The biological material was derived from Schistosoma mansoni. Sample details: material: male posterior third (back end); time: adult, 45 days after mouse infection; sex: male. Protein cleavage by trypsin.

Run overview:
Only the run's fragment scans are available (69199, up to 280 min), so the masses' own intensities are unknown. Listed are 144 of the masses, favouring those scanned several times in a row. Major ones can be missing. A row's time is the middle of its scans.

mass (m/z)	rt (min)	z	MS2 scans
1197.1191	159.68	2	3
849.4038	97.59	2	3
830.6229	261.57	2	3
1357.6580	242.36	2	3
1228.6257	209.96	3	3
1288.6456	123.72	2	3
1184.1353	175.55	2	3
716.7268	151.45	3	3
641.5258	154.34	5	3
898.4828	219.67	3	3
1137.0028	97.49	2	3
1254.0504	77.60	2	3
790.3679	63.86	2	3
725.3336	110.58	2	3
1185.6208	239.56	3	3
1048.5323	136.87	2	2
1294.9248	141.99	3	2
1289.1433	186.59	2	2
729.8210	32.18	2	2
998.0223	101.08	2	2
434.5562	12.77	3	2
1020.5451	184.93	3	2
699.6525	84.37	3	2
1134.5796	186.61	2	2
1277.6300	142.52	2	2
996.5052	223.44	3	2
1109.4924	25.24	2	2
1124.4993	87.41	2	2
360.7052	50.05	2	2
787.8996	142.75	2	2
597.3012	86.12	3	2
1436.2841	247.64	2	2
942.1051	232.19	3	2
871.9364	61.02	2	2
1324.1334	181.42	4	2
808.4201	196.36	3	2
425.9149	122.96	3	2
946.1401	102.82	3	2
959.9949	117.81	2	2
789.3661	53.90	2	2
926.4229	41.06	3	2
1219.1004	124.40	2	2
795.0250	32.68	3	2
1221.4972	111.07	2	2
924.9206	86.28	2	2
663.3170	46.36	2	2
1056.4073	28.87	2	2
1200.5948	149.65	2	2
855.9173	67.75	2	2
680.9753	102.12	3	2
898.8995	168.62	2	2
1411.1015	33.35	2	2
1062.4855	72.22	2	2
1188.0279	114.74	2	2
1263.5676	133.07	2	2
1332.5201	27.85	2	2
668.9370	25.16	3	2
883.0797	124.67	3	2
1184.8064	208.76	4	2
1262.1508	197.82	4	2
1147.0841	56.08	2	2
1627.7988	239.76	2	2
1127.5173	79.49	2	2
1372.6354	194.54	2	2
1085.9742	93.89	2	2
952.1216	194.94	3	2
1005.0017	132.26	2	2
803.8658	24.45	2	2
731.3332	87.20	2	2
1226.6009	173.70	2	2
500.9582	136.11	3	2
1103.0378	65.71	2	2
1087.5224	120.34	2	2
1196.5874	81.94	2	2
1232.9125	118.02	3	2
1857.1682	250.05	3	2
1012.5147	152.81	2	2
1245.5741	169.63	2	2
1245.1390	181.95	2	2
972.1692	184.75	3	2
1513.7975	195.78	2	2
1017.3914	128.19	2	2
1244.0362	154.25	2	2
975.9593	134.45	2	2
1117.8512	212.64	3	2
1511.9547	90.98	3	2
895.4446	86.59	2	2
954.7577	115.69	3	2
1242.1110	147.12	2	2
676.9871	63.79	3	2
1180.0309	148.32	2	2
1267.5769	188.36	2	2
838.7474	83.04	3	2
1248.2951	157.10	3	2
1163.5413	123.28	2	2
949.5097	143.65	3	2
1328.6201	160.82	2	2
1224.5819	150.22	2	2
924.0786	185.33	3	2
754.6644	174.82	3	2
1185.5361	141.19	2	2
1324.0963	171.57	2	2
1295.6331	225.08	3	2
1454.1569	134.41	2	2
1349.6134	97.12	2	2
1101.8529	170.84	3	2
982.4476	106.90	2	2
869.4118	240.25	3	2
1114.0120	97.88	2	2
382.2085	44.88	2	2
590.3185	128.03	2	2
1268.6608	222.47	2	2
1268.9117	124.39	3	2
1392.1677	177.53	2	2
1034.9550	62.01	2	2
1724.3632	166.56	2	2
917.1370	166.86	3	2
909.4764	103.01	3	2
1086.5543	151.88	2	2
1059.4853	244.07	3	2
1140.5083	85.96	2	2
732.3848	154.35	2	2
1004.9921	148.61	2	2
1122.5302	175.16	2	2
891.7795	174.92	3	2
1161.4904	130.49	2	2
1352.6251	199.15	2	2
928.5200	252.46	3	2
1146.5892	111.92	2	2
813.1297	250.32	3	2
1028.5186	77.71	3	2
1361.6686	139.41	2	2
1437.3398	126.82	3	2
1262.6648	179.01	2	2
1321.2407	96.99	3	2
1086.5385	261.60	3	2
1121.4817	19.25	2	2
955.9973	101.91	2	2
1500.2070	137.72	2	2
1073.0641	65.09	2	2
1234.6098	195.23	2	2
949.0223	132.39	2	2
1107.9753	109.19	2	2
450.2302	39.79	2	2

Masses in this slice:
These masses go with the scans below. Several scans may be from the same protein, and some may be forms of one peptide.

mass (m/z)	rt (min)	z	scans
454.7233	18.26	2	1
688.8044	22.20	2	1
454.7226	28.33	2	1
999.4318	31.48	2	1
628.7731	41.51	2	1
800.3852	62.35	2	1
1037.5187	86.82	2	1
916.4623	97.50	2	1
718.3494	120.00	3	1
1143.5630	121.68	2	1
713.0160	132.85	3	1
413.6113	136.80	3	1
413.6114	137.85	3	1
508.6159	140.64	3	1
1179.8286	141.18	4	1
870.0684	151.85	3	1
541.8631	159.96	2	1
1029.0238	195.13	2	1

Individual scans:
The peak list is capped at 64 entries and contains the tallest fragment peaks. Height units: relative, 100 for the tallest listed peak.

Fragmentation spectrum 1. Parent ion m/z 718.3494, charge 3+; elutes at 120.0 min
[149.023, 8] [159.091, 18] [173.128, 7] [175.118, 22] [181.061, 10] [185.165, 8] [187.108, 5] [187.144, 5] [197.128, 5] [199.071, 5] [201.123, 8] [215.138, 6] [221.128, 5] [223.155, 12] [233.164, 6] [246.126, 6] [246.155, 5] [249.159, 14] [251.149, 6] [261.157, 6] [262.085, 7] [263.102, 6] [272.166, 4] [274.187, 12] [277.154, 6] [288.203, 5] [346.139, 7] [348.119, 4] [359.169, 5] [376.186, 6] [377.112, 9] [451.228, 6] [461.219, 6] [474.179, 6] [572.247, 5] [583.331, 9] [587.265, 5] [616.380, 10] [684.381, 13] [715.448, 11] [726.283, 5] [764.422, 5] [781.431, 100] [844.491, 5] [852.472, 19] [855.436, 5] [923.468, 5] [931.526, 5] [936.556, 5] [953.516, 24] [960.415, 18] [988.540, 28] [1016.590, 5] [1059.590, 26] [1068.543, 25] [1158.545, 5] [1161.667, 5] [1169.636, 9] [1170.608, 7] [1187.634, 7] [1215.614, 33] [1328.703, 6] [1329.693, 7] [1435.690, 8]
Assignments: 175.118 [y1 +R], 288.203 [y2 +L], 583.331 [y5 +GHT], 684.381 [y6 +T], 781.431 [y7 +P], 852.472 [y8 +A], 953.516 [y9 +T], 1068.543 [y10 +D], 1215.614 [y11 +F], 1328.703 [y12 +I], 262.085 [b2 +NM[Oxidation]], 377.112 [b3 +D], 726.283 [b6 +YSV], 187.108 [int SV], 187.144 [int TL-CO], 197.128 [int TL-H2O], 215.138 [int TL], 263.102 [int FD], 376.186 [int IFD]
Interpretation: NM[Oxidation]DYSVVIFDTAPTGHTLR - 0.99

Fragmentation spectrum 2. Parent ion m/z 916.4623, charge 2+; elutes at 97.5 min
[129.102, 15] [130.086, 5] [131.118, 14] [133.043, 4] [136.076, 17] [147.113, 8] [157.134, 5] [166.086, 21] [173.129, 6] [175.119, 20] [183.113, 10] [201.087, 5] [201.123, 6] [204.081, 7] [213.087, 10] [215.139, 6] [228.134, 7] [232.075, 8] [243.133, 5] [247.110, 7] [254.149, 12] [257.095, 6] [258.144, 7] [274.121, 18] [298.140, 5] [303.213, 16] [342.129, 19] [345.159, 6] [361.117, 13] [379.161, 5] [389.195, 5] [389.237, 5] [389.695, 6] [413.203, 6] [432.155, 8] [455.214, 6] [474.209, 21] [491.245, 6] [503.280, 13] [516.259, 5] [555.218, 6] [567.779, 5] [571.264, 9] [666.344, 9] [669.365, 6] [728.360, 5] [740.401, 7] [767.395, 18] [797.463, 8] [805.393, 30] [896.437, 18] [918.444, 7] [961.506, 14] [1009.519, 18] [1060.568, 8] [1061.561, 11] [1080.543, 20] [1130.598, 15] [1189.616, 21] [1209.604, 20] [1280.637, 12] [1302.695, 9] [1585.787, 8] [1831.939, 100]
Assignments: 147.113 [y1 +K], 669.365 [y6], 740.401 [y7 +A], 1130.598 [y10 +YNL], 247.110 [b2 +VM[Oxidation]], 129.102 [y1-H2O], 130.086 [y1-NH3], 183.113 [b2-CH4SO], 136.076 [Imm-Y]
Interpretation: VM[Oxidation]PDEIYNLAAQSHVK picked at isotope +1 - 0.75

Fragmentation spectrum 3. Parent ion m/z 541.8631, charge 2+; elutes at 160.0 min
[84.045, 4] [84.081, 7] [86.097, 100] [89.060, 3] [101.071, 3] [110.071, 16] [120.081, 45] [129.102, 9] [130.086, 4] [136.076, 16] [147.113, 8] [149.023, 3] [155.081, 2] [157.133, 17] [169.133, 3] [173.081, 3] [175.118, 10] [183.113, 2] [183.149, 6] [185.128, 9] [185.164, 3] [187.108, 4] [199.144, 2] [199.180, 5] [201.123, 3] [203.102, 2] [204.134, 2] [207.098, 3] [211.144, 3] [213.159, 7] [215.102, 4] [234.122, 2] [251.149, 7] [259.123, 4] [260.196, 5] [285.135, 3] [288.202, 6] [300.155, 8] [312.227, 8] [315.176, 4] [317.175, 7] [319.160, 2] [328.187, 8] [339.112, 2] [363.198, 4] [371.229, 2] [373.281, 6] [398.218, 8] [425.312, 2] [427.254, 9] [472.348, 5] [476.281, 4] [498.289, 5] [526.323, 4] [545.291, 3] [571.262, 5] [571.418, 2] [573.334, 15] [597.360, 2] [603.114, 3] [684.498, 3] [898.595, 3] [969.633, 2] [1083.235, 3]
Assignments: 147.113 [y1 +K], 260.196 [y2 +L], 373.281 [y3 +L], 472.348 [y4 +V], 571.418 [y5 +V], 684.498 [y6 +L], 898.595 [y8 +DV], 969.633 [y9 +A], 185.128 [b2 +IA], 300.155 [b3 +D], 129.102 [y1-H2O], 130.086 [y1-NH3], 157.133 [a2], 312.227 [int VLV], 328.187 [int DVL], 425.312 [int LVVL], 427.254 [int DVLV], 84.081 [Imm-K-NH3], 86.097 [Imm-L/I]
Interpretation: IADVLVVLLK - 0.99

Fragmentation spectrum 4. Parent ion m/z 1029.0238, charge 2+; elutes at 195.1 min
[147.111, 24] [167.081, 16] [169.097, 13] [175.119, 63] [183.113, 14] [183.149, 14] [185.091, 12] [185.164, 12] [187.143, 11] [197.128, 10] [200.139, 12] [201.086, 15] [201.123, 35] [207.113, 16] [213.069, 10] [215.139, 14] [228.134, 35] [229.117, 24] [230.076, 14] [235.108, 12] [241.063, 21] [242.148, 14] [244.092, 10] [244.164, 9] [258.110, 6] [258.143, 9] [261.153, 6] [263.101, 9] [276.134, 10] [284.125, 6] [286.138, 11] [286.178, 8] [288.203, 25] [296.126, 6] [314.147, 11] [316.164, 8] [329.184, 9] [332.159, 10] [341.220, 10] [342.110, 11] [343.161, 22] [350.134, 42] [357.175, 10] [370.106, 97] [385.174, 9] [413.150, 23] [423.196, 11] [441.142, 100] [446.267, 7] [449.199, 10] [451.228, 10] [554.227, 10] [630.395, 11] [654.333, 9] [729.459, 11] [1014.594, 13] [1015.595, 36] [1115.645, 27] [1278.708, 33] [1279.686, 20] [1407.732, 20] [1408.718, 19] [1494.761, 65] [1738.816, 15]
Assignments: 175.119 [y1 +R], 288.203 [y2 +L], 446.267 [y4 +GT], 630.395 [y6 +AL], 729.459 [y7 +V], 1014.594 [y10 +GEV], 1115.645 [y11 +T], 1278.708 [y12 +Y], 1407.732 [y13 +E], 1494.761 [y14 +S], 449.199 [b4], 169.097 [b2-H2O], 316.164 [b3-H2O], 242.148 [int ALG], 286.138 [int GEV], 341.220 [int VALG], 350.134 [int SFD], 1015.595 [y10 13C]
Interpretation: VSFDLSEYTGEVVALGTLR picked at isotope +1 - 0.90

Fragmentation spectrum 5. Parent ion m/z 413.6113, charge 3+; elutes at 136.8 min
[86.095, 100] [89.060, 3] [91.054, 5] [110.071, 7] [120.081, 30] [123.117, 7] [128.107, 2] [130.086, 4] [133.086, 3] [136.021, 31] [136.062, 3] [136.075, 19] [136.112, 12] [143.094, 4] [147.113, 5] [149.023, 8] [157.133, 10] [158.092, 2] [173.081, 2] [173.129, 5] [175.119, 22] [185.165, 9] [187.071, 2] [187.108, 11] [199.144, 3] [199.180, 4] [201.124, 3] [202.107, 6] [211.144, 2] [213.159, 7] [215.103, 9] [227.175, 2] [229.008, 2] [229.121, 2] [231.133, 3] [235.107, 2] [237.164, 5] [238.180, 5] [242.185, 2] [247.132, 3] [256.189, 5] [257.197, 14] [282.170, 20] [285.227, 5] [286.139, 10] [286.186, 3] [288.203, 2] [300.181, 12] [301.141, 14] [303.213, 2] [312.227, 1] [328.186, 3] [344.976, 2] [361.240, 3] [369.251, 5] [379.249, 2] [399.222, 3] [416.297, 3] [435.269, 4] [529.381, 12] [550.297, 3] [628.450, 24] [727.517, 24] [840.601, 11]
Against scan 3, this peptide measures about 156.10 Da heavier. Moved by the same mass: that scan's y1 to 303.213 (y2 here), y2 to 416.297 (y3 here), y3 to 529.381 (y4 here), y4 to 628.450 (y5 here), y5 to 727.517 (y6 here).
Assignments: 175.119 [y1 +R], 303.213 [y2 +K], 416.297 [y3 +L], 529.381 [y4 +L], 628.450 [y5 +V], 727.517 [y6 +V], 840.601 [y7 +L], 399.222 [b4], 158.092 [y1-NH3], 286.186 [y2-NH3], 157.133 [a2], 286.139 [int ADV], 312.227 [int VLV], 328.186 [int DVL], 86.095 [Imm-L/I]
Interpretation: IADVLVVLLKR - 0.99

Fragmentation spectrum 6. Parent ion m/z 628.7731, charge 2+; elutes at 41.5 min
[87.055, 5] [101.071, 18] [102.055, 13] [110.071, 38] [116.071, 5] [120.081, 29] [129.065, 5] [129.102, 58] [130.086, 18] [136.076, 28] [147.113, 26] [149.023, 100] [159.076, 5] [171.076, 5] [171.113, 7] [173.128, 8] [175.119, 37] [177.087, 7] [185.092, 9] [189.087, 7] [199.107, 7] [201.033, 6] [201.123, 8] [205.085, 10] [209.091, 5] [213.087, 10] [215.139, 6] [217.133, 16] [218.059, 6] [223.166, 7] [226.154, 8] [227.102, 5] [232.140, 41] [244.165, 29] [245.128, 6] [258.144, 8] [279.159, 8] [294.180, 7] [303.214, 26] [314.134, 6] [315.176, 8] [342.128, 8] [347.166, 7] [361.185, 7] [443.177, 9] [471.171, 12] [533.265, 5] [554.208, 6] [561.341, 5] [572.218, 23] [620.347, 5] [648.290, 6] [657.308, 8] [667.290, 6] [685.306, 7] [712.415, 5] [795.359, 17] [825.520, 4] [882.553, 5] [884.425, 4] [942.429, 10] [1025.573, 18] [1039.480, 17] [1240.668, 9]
Assignments: 175.119 [y1 +R], 303.214 [y2 +K], 533.265 [y4 +DD], 648.290 [y5 +D], 795.359 [y6 +F], 942.429 [y7 +F], 1039.480 [y8 +P], 218.059 [b2 +GC[Carbamidomethyl]], 120.081 [Imm-F]
Interpretation: GC[Carbamidomethyl]PFFDDDKR - 0.99

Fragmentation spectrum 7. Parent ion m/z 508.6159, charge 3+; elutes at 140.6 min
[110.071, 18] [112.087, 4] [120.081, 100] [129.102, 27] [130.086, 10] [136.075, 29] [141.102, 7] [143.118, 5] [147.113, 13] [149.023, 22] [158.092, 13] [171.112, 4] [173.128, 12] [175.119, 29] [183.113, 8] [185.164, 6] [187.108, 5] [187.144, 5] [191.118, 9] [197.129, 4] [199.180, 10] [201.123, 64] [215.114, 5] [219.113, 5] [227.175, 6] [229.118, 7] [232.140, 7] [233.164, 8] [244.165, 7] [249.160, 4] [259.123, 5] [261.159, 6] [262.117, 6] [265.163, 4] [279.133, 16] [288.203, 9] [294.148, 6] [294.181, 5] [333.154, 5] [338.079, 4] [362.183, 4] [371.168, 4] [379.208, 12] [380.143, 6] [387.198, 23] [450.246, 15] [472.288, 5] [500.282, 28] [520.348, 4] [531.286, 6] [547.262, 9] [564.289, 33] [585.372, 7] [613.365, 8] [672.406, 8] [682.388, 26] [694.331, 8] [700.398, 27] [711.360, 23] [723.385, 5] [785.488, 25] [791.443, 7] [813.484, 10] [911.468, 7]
Assignments: 175.119 [y1 +R], 232.140 [y2 +G], 379.208 [y3 +F], 450.246 [y4 +A], 564.289 [y5 +N], 711.360 [y6 +F], 911.468 [y8 +SL], 387.198 [b3 +RTE], 500.282 [b4 +I], 613.365 [b5 +I], 700.398 [b6 +S], 813.484 [b7 +L], 158.092 [y1-NH3], 215.114 [y2-NH3], 362.183 [y3-NH3], 547.262 [y5-NH3], 694.331 [y6-NH3], 682.388 [b6-H2O], 472.288 [a4], 585.372 [a5], 672.406 [a6], 785.488 [a7], 173.128 [int IS-CO], 183.113 [int IS-H2O], 191.118 [int AF-CO], 199.180 [int II-CO], 201.123 [int IS], 219.113 [int AF], 227.175 [int II], 233.164 [int LF-CO], 261.159 [int LF], 262.117 [int FN], 333.154 [int FNA], 112.087 [Imm-R-NH3], 120.081 [Imm-F]
Interpretation: RTEIISLFNAFGR - 0.99

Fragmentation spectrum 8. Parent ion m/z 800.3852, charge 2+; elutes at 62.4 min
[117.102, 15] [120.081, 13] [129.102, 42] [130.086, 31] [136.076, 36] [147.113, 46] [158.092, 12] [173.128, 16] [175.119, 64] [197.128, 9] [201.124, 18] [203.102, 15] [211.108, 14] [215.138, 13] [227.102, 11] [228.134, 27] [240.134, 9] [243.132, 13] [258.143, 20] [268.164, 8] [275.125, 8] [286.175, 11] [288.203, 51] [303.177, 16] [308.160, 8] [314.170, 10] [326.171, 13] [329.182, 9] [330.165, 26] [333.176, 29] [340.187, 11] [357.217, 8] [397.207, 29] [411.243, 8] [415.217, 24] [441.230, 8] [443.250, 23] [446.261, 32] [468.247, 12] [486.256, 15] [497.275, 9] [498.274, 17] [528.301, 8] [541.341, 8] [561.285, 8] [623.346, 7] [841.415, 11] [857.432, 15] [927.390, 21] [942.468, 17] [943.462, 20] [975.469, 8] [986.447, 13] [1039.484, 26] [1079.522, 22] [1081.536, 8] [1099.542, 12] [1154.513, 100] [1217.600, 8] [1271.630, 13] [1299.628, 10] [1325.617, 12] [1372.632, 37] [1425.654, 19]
Assignments: 147.113 [y1 +K], 333.176 [y3 +GE], 446.261 [y4 +L], 561.285 [y5 +D], 1372.632 [y11], 228.134 [b2 +VQ], 329.182 [b3 +T], 1039.484 [b8], 1154.513 [b9 +D], 129.102 [y1-H2O], 130.086 [y1-NH3], 258.143 [y2-H2O], 211.108 [b2-NH3], 120.081 [Imm-F], 136.076 [Imm-Y]
Interpretation: VQTYFREDDLGEK - 0.99

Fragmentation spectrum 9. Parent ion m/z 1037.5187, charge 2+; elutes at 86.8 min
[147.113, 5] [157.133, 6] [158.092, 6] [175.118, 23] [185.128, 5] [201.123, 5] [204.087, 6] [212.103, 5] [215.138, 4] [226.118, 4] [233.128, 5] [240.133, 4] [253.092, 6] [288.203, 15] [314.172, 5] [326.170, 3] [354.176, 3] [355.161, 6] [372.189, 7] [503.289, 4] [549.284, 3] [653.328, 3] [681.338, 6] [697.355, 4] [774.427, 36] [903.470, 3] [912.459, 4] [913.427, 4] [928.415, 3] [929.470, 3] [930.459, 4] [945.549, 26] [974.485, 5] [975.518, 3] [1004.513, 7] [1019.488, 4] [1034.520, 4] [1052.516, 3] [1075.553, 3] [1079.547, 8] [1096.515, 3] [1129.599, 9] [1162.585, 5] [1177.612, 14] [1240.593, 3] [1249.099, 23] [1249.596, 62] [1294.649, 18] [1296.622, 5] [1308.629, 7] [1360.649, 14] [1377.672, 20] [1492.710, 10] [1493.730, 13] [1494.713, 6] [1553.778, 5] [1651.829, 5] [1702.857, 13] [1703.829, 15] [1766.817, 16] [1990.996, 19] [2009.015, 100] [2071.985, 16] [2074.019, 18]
Assignments: 175.118 [y1 +R], 288.203 [y2 +L], 774.427 [y6], 903.470 [y7 +E], 1075.553 [y9 +TA], 1162.585 [y10 +S], 1249.596 [y11 +S], 1377.672 [y12 +Q], 1492.710 [y13 +D], 1702.857 [y15 +PL], 372.189 [b3 +KEN], 697.355 [b6 +PLD], 912.459 [b8 +QS], 158.092 [y1-NH3], 1360.649 [y12-NH3], 240.133 [b2-H2O], 354.176 [b3-H2O], 355.161 [b3-NH3], 2074.019 [precursor], 326.170 [int PLD]
Interpretation: KENPLDQSSTAEPNFQLR - 0.90

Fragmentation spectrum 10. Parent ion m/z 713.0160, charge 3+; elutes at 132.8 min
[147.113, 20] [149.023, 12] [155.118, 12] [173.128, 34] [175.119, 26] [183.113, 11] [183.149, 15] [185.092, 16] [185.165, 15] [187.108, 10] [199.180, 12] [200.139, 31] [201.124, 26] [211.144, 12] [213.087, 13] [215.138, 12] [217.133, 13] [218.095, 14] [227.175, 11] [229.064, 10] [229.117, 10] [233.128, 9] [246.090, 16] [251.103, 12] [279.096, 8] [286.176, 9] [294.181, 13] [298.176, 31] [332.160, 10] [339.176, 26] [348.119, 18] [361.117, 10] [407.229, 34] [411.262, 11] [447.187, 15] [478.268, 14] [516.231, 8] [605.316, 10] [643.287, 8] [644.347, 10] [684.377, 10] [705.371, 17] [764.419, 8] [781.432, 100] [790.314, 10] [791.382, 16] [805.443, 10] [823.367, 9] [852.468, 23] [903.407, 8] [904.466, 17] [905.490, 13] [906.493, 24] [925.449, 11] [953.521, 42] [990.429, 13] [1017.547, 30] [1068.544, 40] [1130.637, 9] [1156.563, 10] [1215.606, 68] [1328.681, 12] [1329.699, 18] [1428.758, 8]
Against scan 1, this peptide measures about 16.00 Da lighter. Recurring here: scan 1's y1, y6, y7, y8, y9, y10, y11 and y12. Shifted by that mass: that scan's b2 to 246.090, b3 to 361.117.
Assignments: 175.119 [y1 +R], 684.377 [y6], 781.432 [y7 +P], 852.468 [y8 +A], 953.521 [y9 +T], 1068.544 [y10 +D], 1215.606 [y11 +F], 1328.681 [y12 +I], 246.090 [b2 +NM], 361.117 [b3 +D], 705.371 [y13-H2O^2], 229.064 [b2-NH3], 218.095 [a2], 286.176 [int SVV]
Interpretation: NMDYSVVIFDTAPTGHTLR - 0.99

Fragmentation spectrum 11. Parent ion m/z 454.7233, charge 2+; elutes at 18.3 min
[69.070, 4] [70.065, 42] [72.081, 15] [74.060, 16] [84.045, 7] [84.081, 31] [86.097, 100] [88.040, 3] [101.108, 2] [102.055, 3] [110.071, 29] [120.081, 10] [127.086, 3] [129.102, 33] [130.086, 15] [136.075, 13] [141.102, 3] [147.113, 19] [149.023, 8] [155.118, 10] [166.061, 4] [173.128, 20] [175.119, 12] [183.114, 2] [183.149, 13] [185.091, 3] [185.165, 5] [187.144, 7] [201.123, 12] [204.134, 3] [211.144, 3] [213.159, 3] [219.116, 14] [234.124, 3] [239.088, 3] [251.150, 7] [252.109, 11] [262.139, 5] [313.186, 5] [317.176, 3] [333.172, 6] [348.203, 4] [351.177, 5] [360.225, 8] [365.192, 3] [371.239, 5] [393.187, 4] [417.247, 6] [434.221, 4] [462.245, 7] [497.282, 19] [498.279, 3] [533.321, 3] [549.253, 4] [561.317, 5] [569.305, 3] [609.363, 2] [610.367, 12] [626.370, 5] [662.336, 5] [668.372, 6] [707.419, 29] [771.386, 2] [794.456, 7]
Assignments: 147.113 [y1 +K], 262.139 [y2 +D], 333.172 [y3 +A], 434.221 [y4 +T], 549.253 [y5 +D], 662.336 [y6 +L], 129.102 [y1-H2O], 130.086 [y1-NH3], 183.114 [b2-CH4SO], 219.116 [a2], 72.081 [Imm-V], 74.060 [Imm-T], 84.081 [Imm-K-NH3], 86.097 [Imm-L/I], 88.040 [Imm-D], 101.108 [Imm-K]
Interpretation: M[Oxidation]VLDTADK - 0.99
Probable co-eluting peptide: ISPLHNVK/2 at m/z 454.27, with 201.123 [b2], 360.225 [y3], 497.282 [y4], 610.367 [y5], 707.419 [y6], 794.456 [y7]

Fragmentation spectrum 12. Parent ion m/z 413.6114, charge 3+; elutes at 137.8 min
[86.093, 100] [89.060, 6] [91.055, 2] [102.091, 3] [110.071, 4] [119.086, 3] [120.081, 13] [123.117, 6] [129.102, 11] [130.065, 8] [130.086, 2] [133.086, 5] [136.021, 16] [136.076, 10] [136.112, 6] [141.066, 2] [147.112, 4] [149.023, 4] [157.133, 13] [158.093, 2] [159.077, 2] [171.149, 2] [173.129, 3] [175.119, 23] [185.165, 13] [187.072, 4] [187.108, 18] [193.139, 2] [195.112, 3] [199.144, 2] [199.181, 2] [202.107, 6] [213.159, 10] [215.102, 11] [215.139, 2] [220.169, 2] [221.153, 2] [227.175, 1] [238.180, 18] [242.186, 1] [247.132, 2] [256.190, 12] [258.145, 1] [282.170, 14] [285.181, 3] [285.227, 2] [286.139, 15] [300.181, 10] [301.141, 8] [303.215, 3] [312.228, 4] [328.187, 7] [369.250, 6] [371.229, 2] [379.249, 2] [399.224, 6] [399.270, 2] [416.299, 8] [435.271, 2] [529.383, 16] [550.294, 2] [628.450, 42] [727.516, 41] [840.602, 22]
Same precursor as scan 5. Shared peaks include scan 5's b4, y1, y2, y3, y4, y5, y6 and y7.
Assignments: 175.119 [y1 +R], 303.215 [y2 +K], 416.299 [y3 +L], 529.383 [y4 +L], 628.450 [y5 +V], 727.516 [y6 +V], 840.602 [y7 +L], 399.224 [b4], 158.093 [y1-NH3], 399.270 [y3-NH3], 157.133 [a2], 371.229 [a4], 286.139 [int ADV], 312.228 [int VLV], 328.187 [int DVL]
Interpretation: IADVLVVLLKR - 0.99

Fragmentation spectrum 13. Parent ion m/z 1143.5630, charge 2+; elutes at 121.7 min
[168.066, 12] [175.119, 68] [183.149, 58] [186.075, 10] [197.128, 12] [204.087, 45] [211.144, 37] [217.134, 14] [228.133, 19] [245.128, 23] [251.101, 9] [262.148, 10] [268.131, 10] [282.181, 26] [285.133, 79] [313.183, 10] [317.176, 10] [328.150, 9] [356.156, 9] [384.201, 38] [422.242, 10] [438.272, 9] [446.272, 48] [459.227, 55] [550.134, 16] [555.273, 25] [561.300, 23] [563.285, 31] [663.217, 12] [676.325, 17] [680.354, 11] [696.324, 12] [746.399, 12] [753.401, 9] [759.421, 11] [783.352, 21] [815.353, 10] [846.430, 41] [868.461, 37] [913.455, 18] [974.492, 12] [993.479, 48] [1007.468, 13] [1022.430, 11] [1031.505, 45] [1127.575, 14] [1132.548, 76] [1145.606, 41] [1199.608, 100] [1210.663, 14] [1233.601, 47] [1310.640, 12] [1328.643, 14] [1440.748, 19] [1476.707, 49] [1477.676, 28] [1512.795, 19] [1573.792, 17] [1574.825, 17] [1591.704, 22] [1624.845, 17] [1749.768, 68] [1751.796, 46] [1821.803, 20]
Assignments: nothing assigned
Interpretation: unknown

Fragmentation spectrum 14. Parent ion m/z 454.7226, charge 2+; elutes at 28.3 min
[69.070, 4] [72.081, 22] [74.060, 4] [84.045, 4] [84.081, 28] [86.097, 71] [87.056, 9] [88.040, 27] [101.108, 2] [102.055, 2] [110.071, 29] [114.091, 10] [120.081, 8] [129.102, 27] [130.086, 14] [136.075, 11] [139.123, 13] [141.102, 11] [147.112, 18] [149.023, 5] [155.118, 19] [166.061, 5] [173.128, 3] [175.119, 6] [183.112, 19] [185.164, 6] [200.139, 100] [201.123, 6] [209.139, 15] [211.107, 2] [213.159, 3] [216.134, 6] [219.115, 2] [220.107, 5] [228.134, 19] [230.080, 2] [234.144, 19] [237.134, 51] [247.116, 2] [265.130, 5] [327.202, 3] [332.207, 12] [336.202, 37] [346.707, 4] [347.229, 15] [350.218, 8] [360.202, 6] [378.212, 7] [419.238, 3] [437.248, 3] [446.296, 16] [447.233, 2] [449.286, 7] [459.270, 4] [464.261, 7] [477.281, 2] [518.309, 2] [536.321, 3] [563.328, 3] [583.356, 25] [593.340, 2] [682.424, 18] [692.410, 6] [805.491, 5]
Assignments: 147.112 [y1 +K], 247.116 [b2 +M[Oxidation]V], 360.202 [b3 +L], 129.102 [y1-H2O], 130.086 [y1-NH3], 183.112 [b2-CH4SO], 219.115 [a2], 72.081 [Imm-V], 74.060 [Imm-T], 84.081 [Imm-K-NH3], 86.097 [Imm-L/I], 88.040 [Imm-D], 101.108 [Imm-K]
Interpretation: M[Oxidation]VLDTADK - 0.45
Probable co-eluting peptide: NIVHVLSK/2 at m/z 455.28, with 228.134 [b2], 234.144 [y2], 327.202 [b3], 347.229 [y3], 446.296 [y4], 464.261 [b4], 563.328 [b5], 583.356 [y5], 682.424 [y6]

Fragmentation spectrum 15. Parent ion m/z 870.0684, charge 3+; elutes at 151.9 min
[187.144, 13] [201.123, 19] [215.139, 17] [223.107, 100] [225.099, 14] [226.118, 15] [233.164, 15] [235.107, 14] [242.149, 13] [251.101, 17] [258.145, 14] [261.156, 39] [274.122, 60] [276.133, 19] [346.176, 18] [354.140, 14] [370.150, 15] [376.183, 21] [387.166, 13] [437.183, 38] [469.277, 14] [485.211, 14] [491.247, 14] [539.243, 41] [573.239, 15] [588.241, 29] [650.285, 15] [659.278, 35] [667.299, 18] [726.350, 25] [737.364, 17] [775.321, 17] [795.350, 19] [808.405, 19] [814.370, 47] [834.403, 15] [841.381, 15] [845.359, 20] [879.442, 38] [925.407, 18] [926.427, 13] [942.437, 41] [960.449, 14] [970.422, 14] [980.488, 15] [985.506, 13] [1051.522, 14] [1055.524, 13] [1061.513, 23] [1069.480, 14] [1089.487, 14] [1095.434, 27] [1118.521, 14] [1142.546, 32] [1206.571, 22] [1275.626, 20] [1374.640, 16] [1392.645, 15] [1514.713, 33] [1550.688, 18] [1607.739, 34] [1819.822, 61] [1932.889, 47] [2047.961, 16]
Assignments: nothing assigned
Interpretation: unknown

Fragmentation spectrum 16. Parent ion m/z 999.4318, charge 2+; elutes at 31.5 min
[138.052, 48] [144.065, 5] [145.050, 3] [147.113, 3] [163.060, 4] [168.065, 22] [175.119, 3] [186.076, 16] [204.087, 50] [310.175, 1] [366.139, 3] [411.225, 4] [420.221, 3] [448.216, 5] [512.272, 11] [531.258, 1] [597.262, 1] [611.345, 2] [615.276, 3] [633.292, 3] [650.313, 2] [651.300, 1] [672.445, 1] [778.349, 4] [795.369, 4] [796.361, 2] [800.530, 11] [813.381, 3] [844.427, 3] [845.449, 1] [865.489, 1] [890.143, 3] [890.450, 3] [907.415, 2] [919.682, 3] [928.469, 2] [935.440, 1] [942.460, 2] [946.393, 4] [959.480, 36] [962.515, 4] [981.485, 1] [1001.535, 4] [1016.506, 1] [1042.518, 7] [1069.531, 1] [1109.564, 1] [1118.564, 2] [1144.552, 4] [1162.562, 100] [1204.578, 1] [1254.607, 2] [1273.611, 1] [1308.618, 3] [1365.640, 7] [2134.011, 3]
Assignments: 147.113 [y1 +K], 310.175 [y2 +Y], 411.225 [y3 +T], 512.272 [y4 +T], 611.345 [y5 +V], 448.216 [b4], 650.313 [b6 +TT], 813.381 [b7 +Y], 531.258 [b5-H2O], 633.292 [b6-NH3], 795.369 [b7-H2O], 796.361 [b7-NH3], 138.052 [HexNAc fragment], 144.065 [HexNAc fragment], 168.065 [HexNAc-2H2O], 186.076 [HexNAc-H2O], 204.087 [HexNAc], 366.139 [HexHexNAc], 959.480 [Y0], 1162.562 [Y1], 1308.618 [Y1+Fuc], 1365.640 [Y2]
Interpretation: FSN[Glycan:HexNAc2Hex3Fuc1]VTTYK - 0.90

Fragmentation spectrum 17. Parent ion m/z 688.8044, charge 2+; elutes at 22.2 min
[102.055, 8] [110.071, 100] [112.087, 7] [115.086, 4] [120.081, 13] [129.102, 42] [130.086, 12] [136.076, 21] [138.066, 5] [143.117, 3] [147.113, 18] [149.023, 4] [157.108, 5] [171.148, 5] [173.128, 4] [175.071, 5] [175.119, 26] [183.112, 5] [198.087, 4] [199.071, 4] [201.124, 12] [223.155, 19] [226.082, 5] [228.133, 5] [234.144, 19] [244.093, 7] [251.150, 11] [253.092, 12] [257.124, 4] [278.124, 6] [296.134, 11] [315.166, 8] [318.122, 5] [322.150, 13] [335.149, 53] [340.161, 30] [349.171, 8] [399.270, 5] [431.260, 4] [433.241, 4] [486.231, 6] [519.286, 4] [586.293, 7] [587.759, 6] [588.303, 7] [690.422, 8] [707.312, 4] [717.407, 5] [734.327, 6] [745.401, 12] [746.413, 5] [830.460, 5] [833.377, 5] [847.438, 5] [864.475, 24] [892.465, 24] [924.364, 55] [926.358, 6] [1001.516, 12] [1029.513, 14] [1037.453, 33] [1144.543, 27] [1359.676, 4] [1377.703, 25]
Assignments: 175.119 [y1 +R], 335.149 [y2 +C[Carbamidomethyl]], 707.312 [y6], 924.364 [y8 +GC[Carbamidomethyl]], 1037.453 [y9 +I], 587.759 [y10^2 +H], 340.161 [b3 +TTH], 157.108 [y1-H2O], 318.122 [y2-NH3], 322.150 [b3-H2O], 110.071 [Imm-H], 112.087 [Imm-R-NH3]
Interpretation: TTHIGC[Carbamidomethyl]GVTDC[Carbamidomethyl]R - 0.99

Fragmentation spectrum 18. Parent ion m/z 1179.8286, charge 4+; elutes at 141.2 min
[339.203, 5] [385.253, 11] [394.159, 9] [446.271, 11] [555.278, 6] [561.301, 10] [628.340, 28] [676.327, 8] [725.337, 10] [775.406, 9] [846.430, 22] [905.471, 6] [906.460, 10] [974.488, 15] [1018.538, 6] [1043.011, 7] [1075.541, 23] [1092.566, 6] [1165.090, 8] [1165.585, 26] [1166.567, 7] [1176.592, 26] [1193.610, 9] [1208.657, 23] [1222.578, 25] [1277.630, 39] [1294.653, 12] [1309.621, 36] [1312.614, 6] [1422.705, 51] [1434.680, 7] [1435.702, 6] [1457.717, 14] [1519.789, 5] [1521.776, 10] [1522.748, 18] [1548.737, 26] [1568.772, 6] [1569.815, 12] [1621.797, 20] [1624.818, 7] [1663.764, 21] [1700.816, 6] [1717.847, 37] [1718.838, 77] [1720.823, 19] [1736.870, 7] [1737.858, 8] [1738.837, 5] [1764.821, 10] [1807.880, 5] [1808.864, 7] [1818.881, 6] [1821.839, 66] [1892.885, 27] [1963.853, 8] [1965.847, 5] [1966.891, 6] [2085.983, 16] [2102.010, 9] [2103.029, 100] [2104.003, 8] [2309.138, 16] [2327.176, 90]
Assignments: nothing assigned
Interpretation: unidentified

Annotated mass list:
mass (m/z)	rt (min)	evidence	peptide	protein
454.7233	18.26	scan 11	M[Oxidation]VLDTADK	Uncharacterized protein (A0A3Q0KJH5)
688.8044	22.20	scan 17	TTHIGC[Carbamidomethyl]GVTDC[Carbamidomethyl]R	Venom allergen-like protein 12 (Q1WIQ4)
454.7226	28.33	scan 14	M[Oxidation]VLDTADK (only a guess)	Uncharacterized protein (A0A3Q0KJH5), if the peptide is right
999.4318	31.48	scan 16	FSN[Glycan:HexNAc2Hex3Fuc1]VTTYK	Venom allergen-like protein 12 (Q1WIQ4)
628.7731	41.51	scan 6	GC[Carbamidomethyl]PFFDDDKR	Putative endoplasmic reticulum oxidoreductin 1 (ERO1) (A0A3Q0KKU1)
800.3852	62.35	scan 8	VQTYFREDDLGEK	Uncharacterized protein (A0A3Q0KJH5)
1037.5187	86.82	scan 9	KENPLDQSSTAEPNFQLR	Putative endoplasmic reticulum oxidoreductin 1 (ERO1) (A0A3Q0KKU1)
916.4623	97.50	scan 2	VM[Oxidation]PDEIYNLAAQSHVK picked at isotope +1 (uncertain)	GMD, if the peptide is right
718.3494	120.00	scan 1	NM[Oxidation]DYSVVIFDTAPTGHTLR	ATPase ASNA1 homolog (A0A3Q0KVB9)
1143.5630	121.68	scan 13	unassigned	-
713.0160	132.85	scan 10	NMDYSVVIFDTAPTGHTLR	ATPase ASNA1 homolog (A0A3Q0KVB9)
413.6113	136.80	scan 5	IADVLVVLLKR	Uncharacterized protein (A0A3Q0KJH5)
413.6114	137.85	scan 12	IADVLVVLLKR	Uncharacterized protein (A0A3Q0KJH5)
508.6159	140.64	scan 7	RTEIISLFNAFGR	Putative endoplasmic reticulum oxidoreductin 1 (ERO1) (A0A3Q0KKU1)
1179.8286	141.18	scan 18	unassigned	-
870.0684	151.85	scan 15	unassigned	-
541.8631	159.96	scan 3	IADVLVVLLK	Uncharacterized protein (A0A3Q0KJH5)
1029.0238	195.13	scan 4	VSFDLSEYTGEVVALGTLR picked at isotope +1	GMD

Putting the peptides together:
- Scans 3, 5, 8, 11 and 12: 4 peptides of Uncharacterized protein (A0A3Q0KJH5). These scans cover residues 33-40 and 56-79 of its 94 residues. Scan 14 may belong here too.
- Scans 6, 7 and 9: 3 peptides of Putative endoplasmic reticulum oxidoreductin 1 (ERO1) (A0A3Q0KKU1). These scans cover residues 77-86 and 415-445 of its 473 residues.
- Scans 16 and 17: 2 peptides of Venom allergen-like protein 12 (Q1WIQ4). These scans cover residues 80-87 and 138-149 of its 204 residues.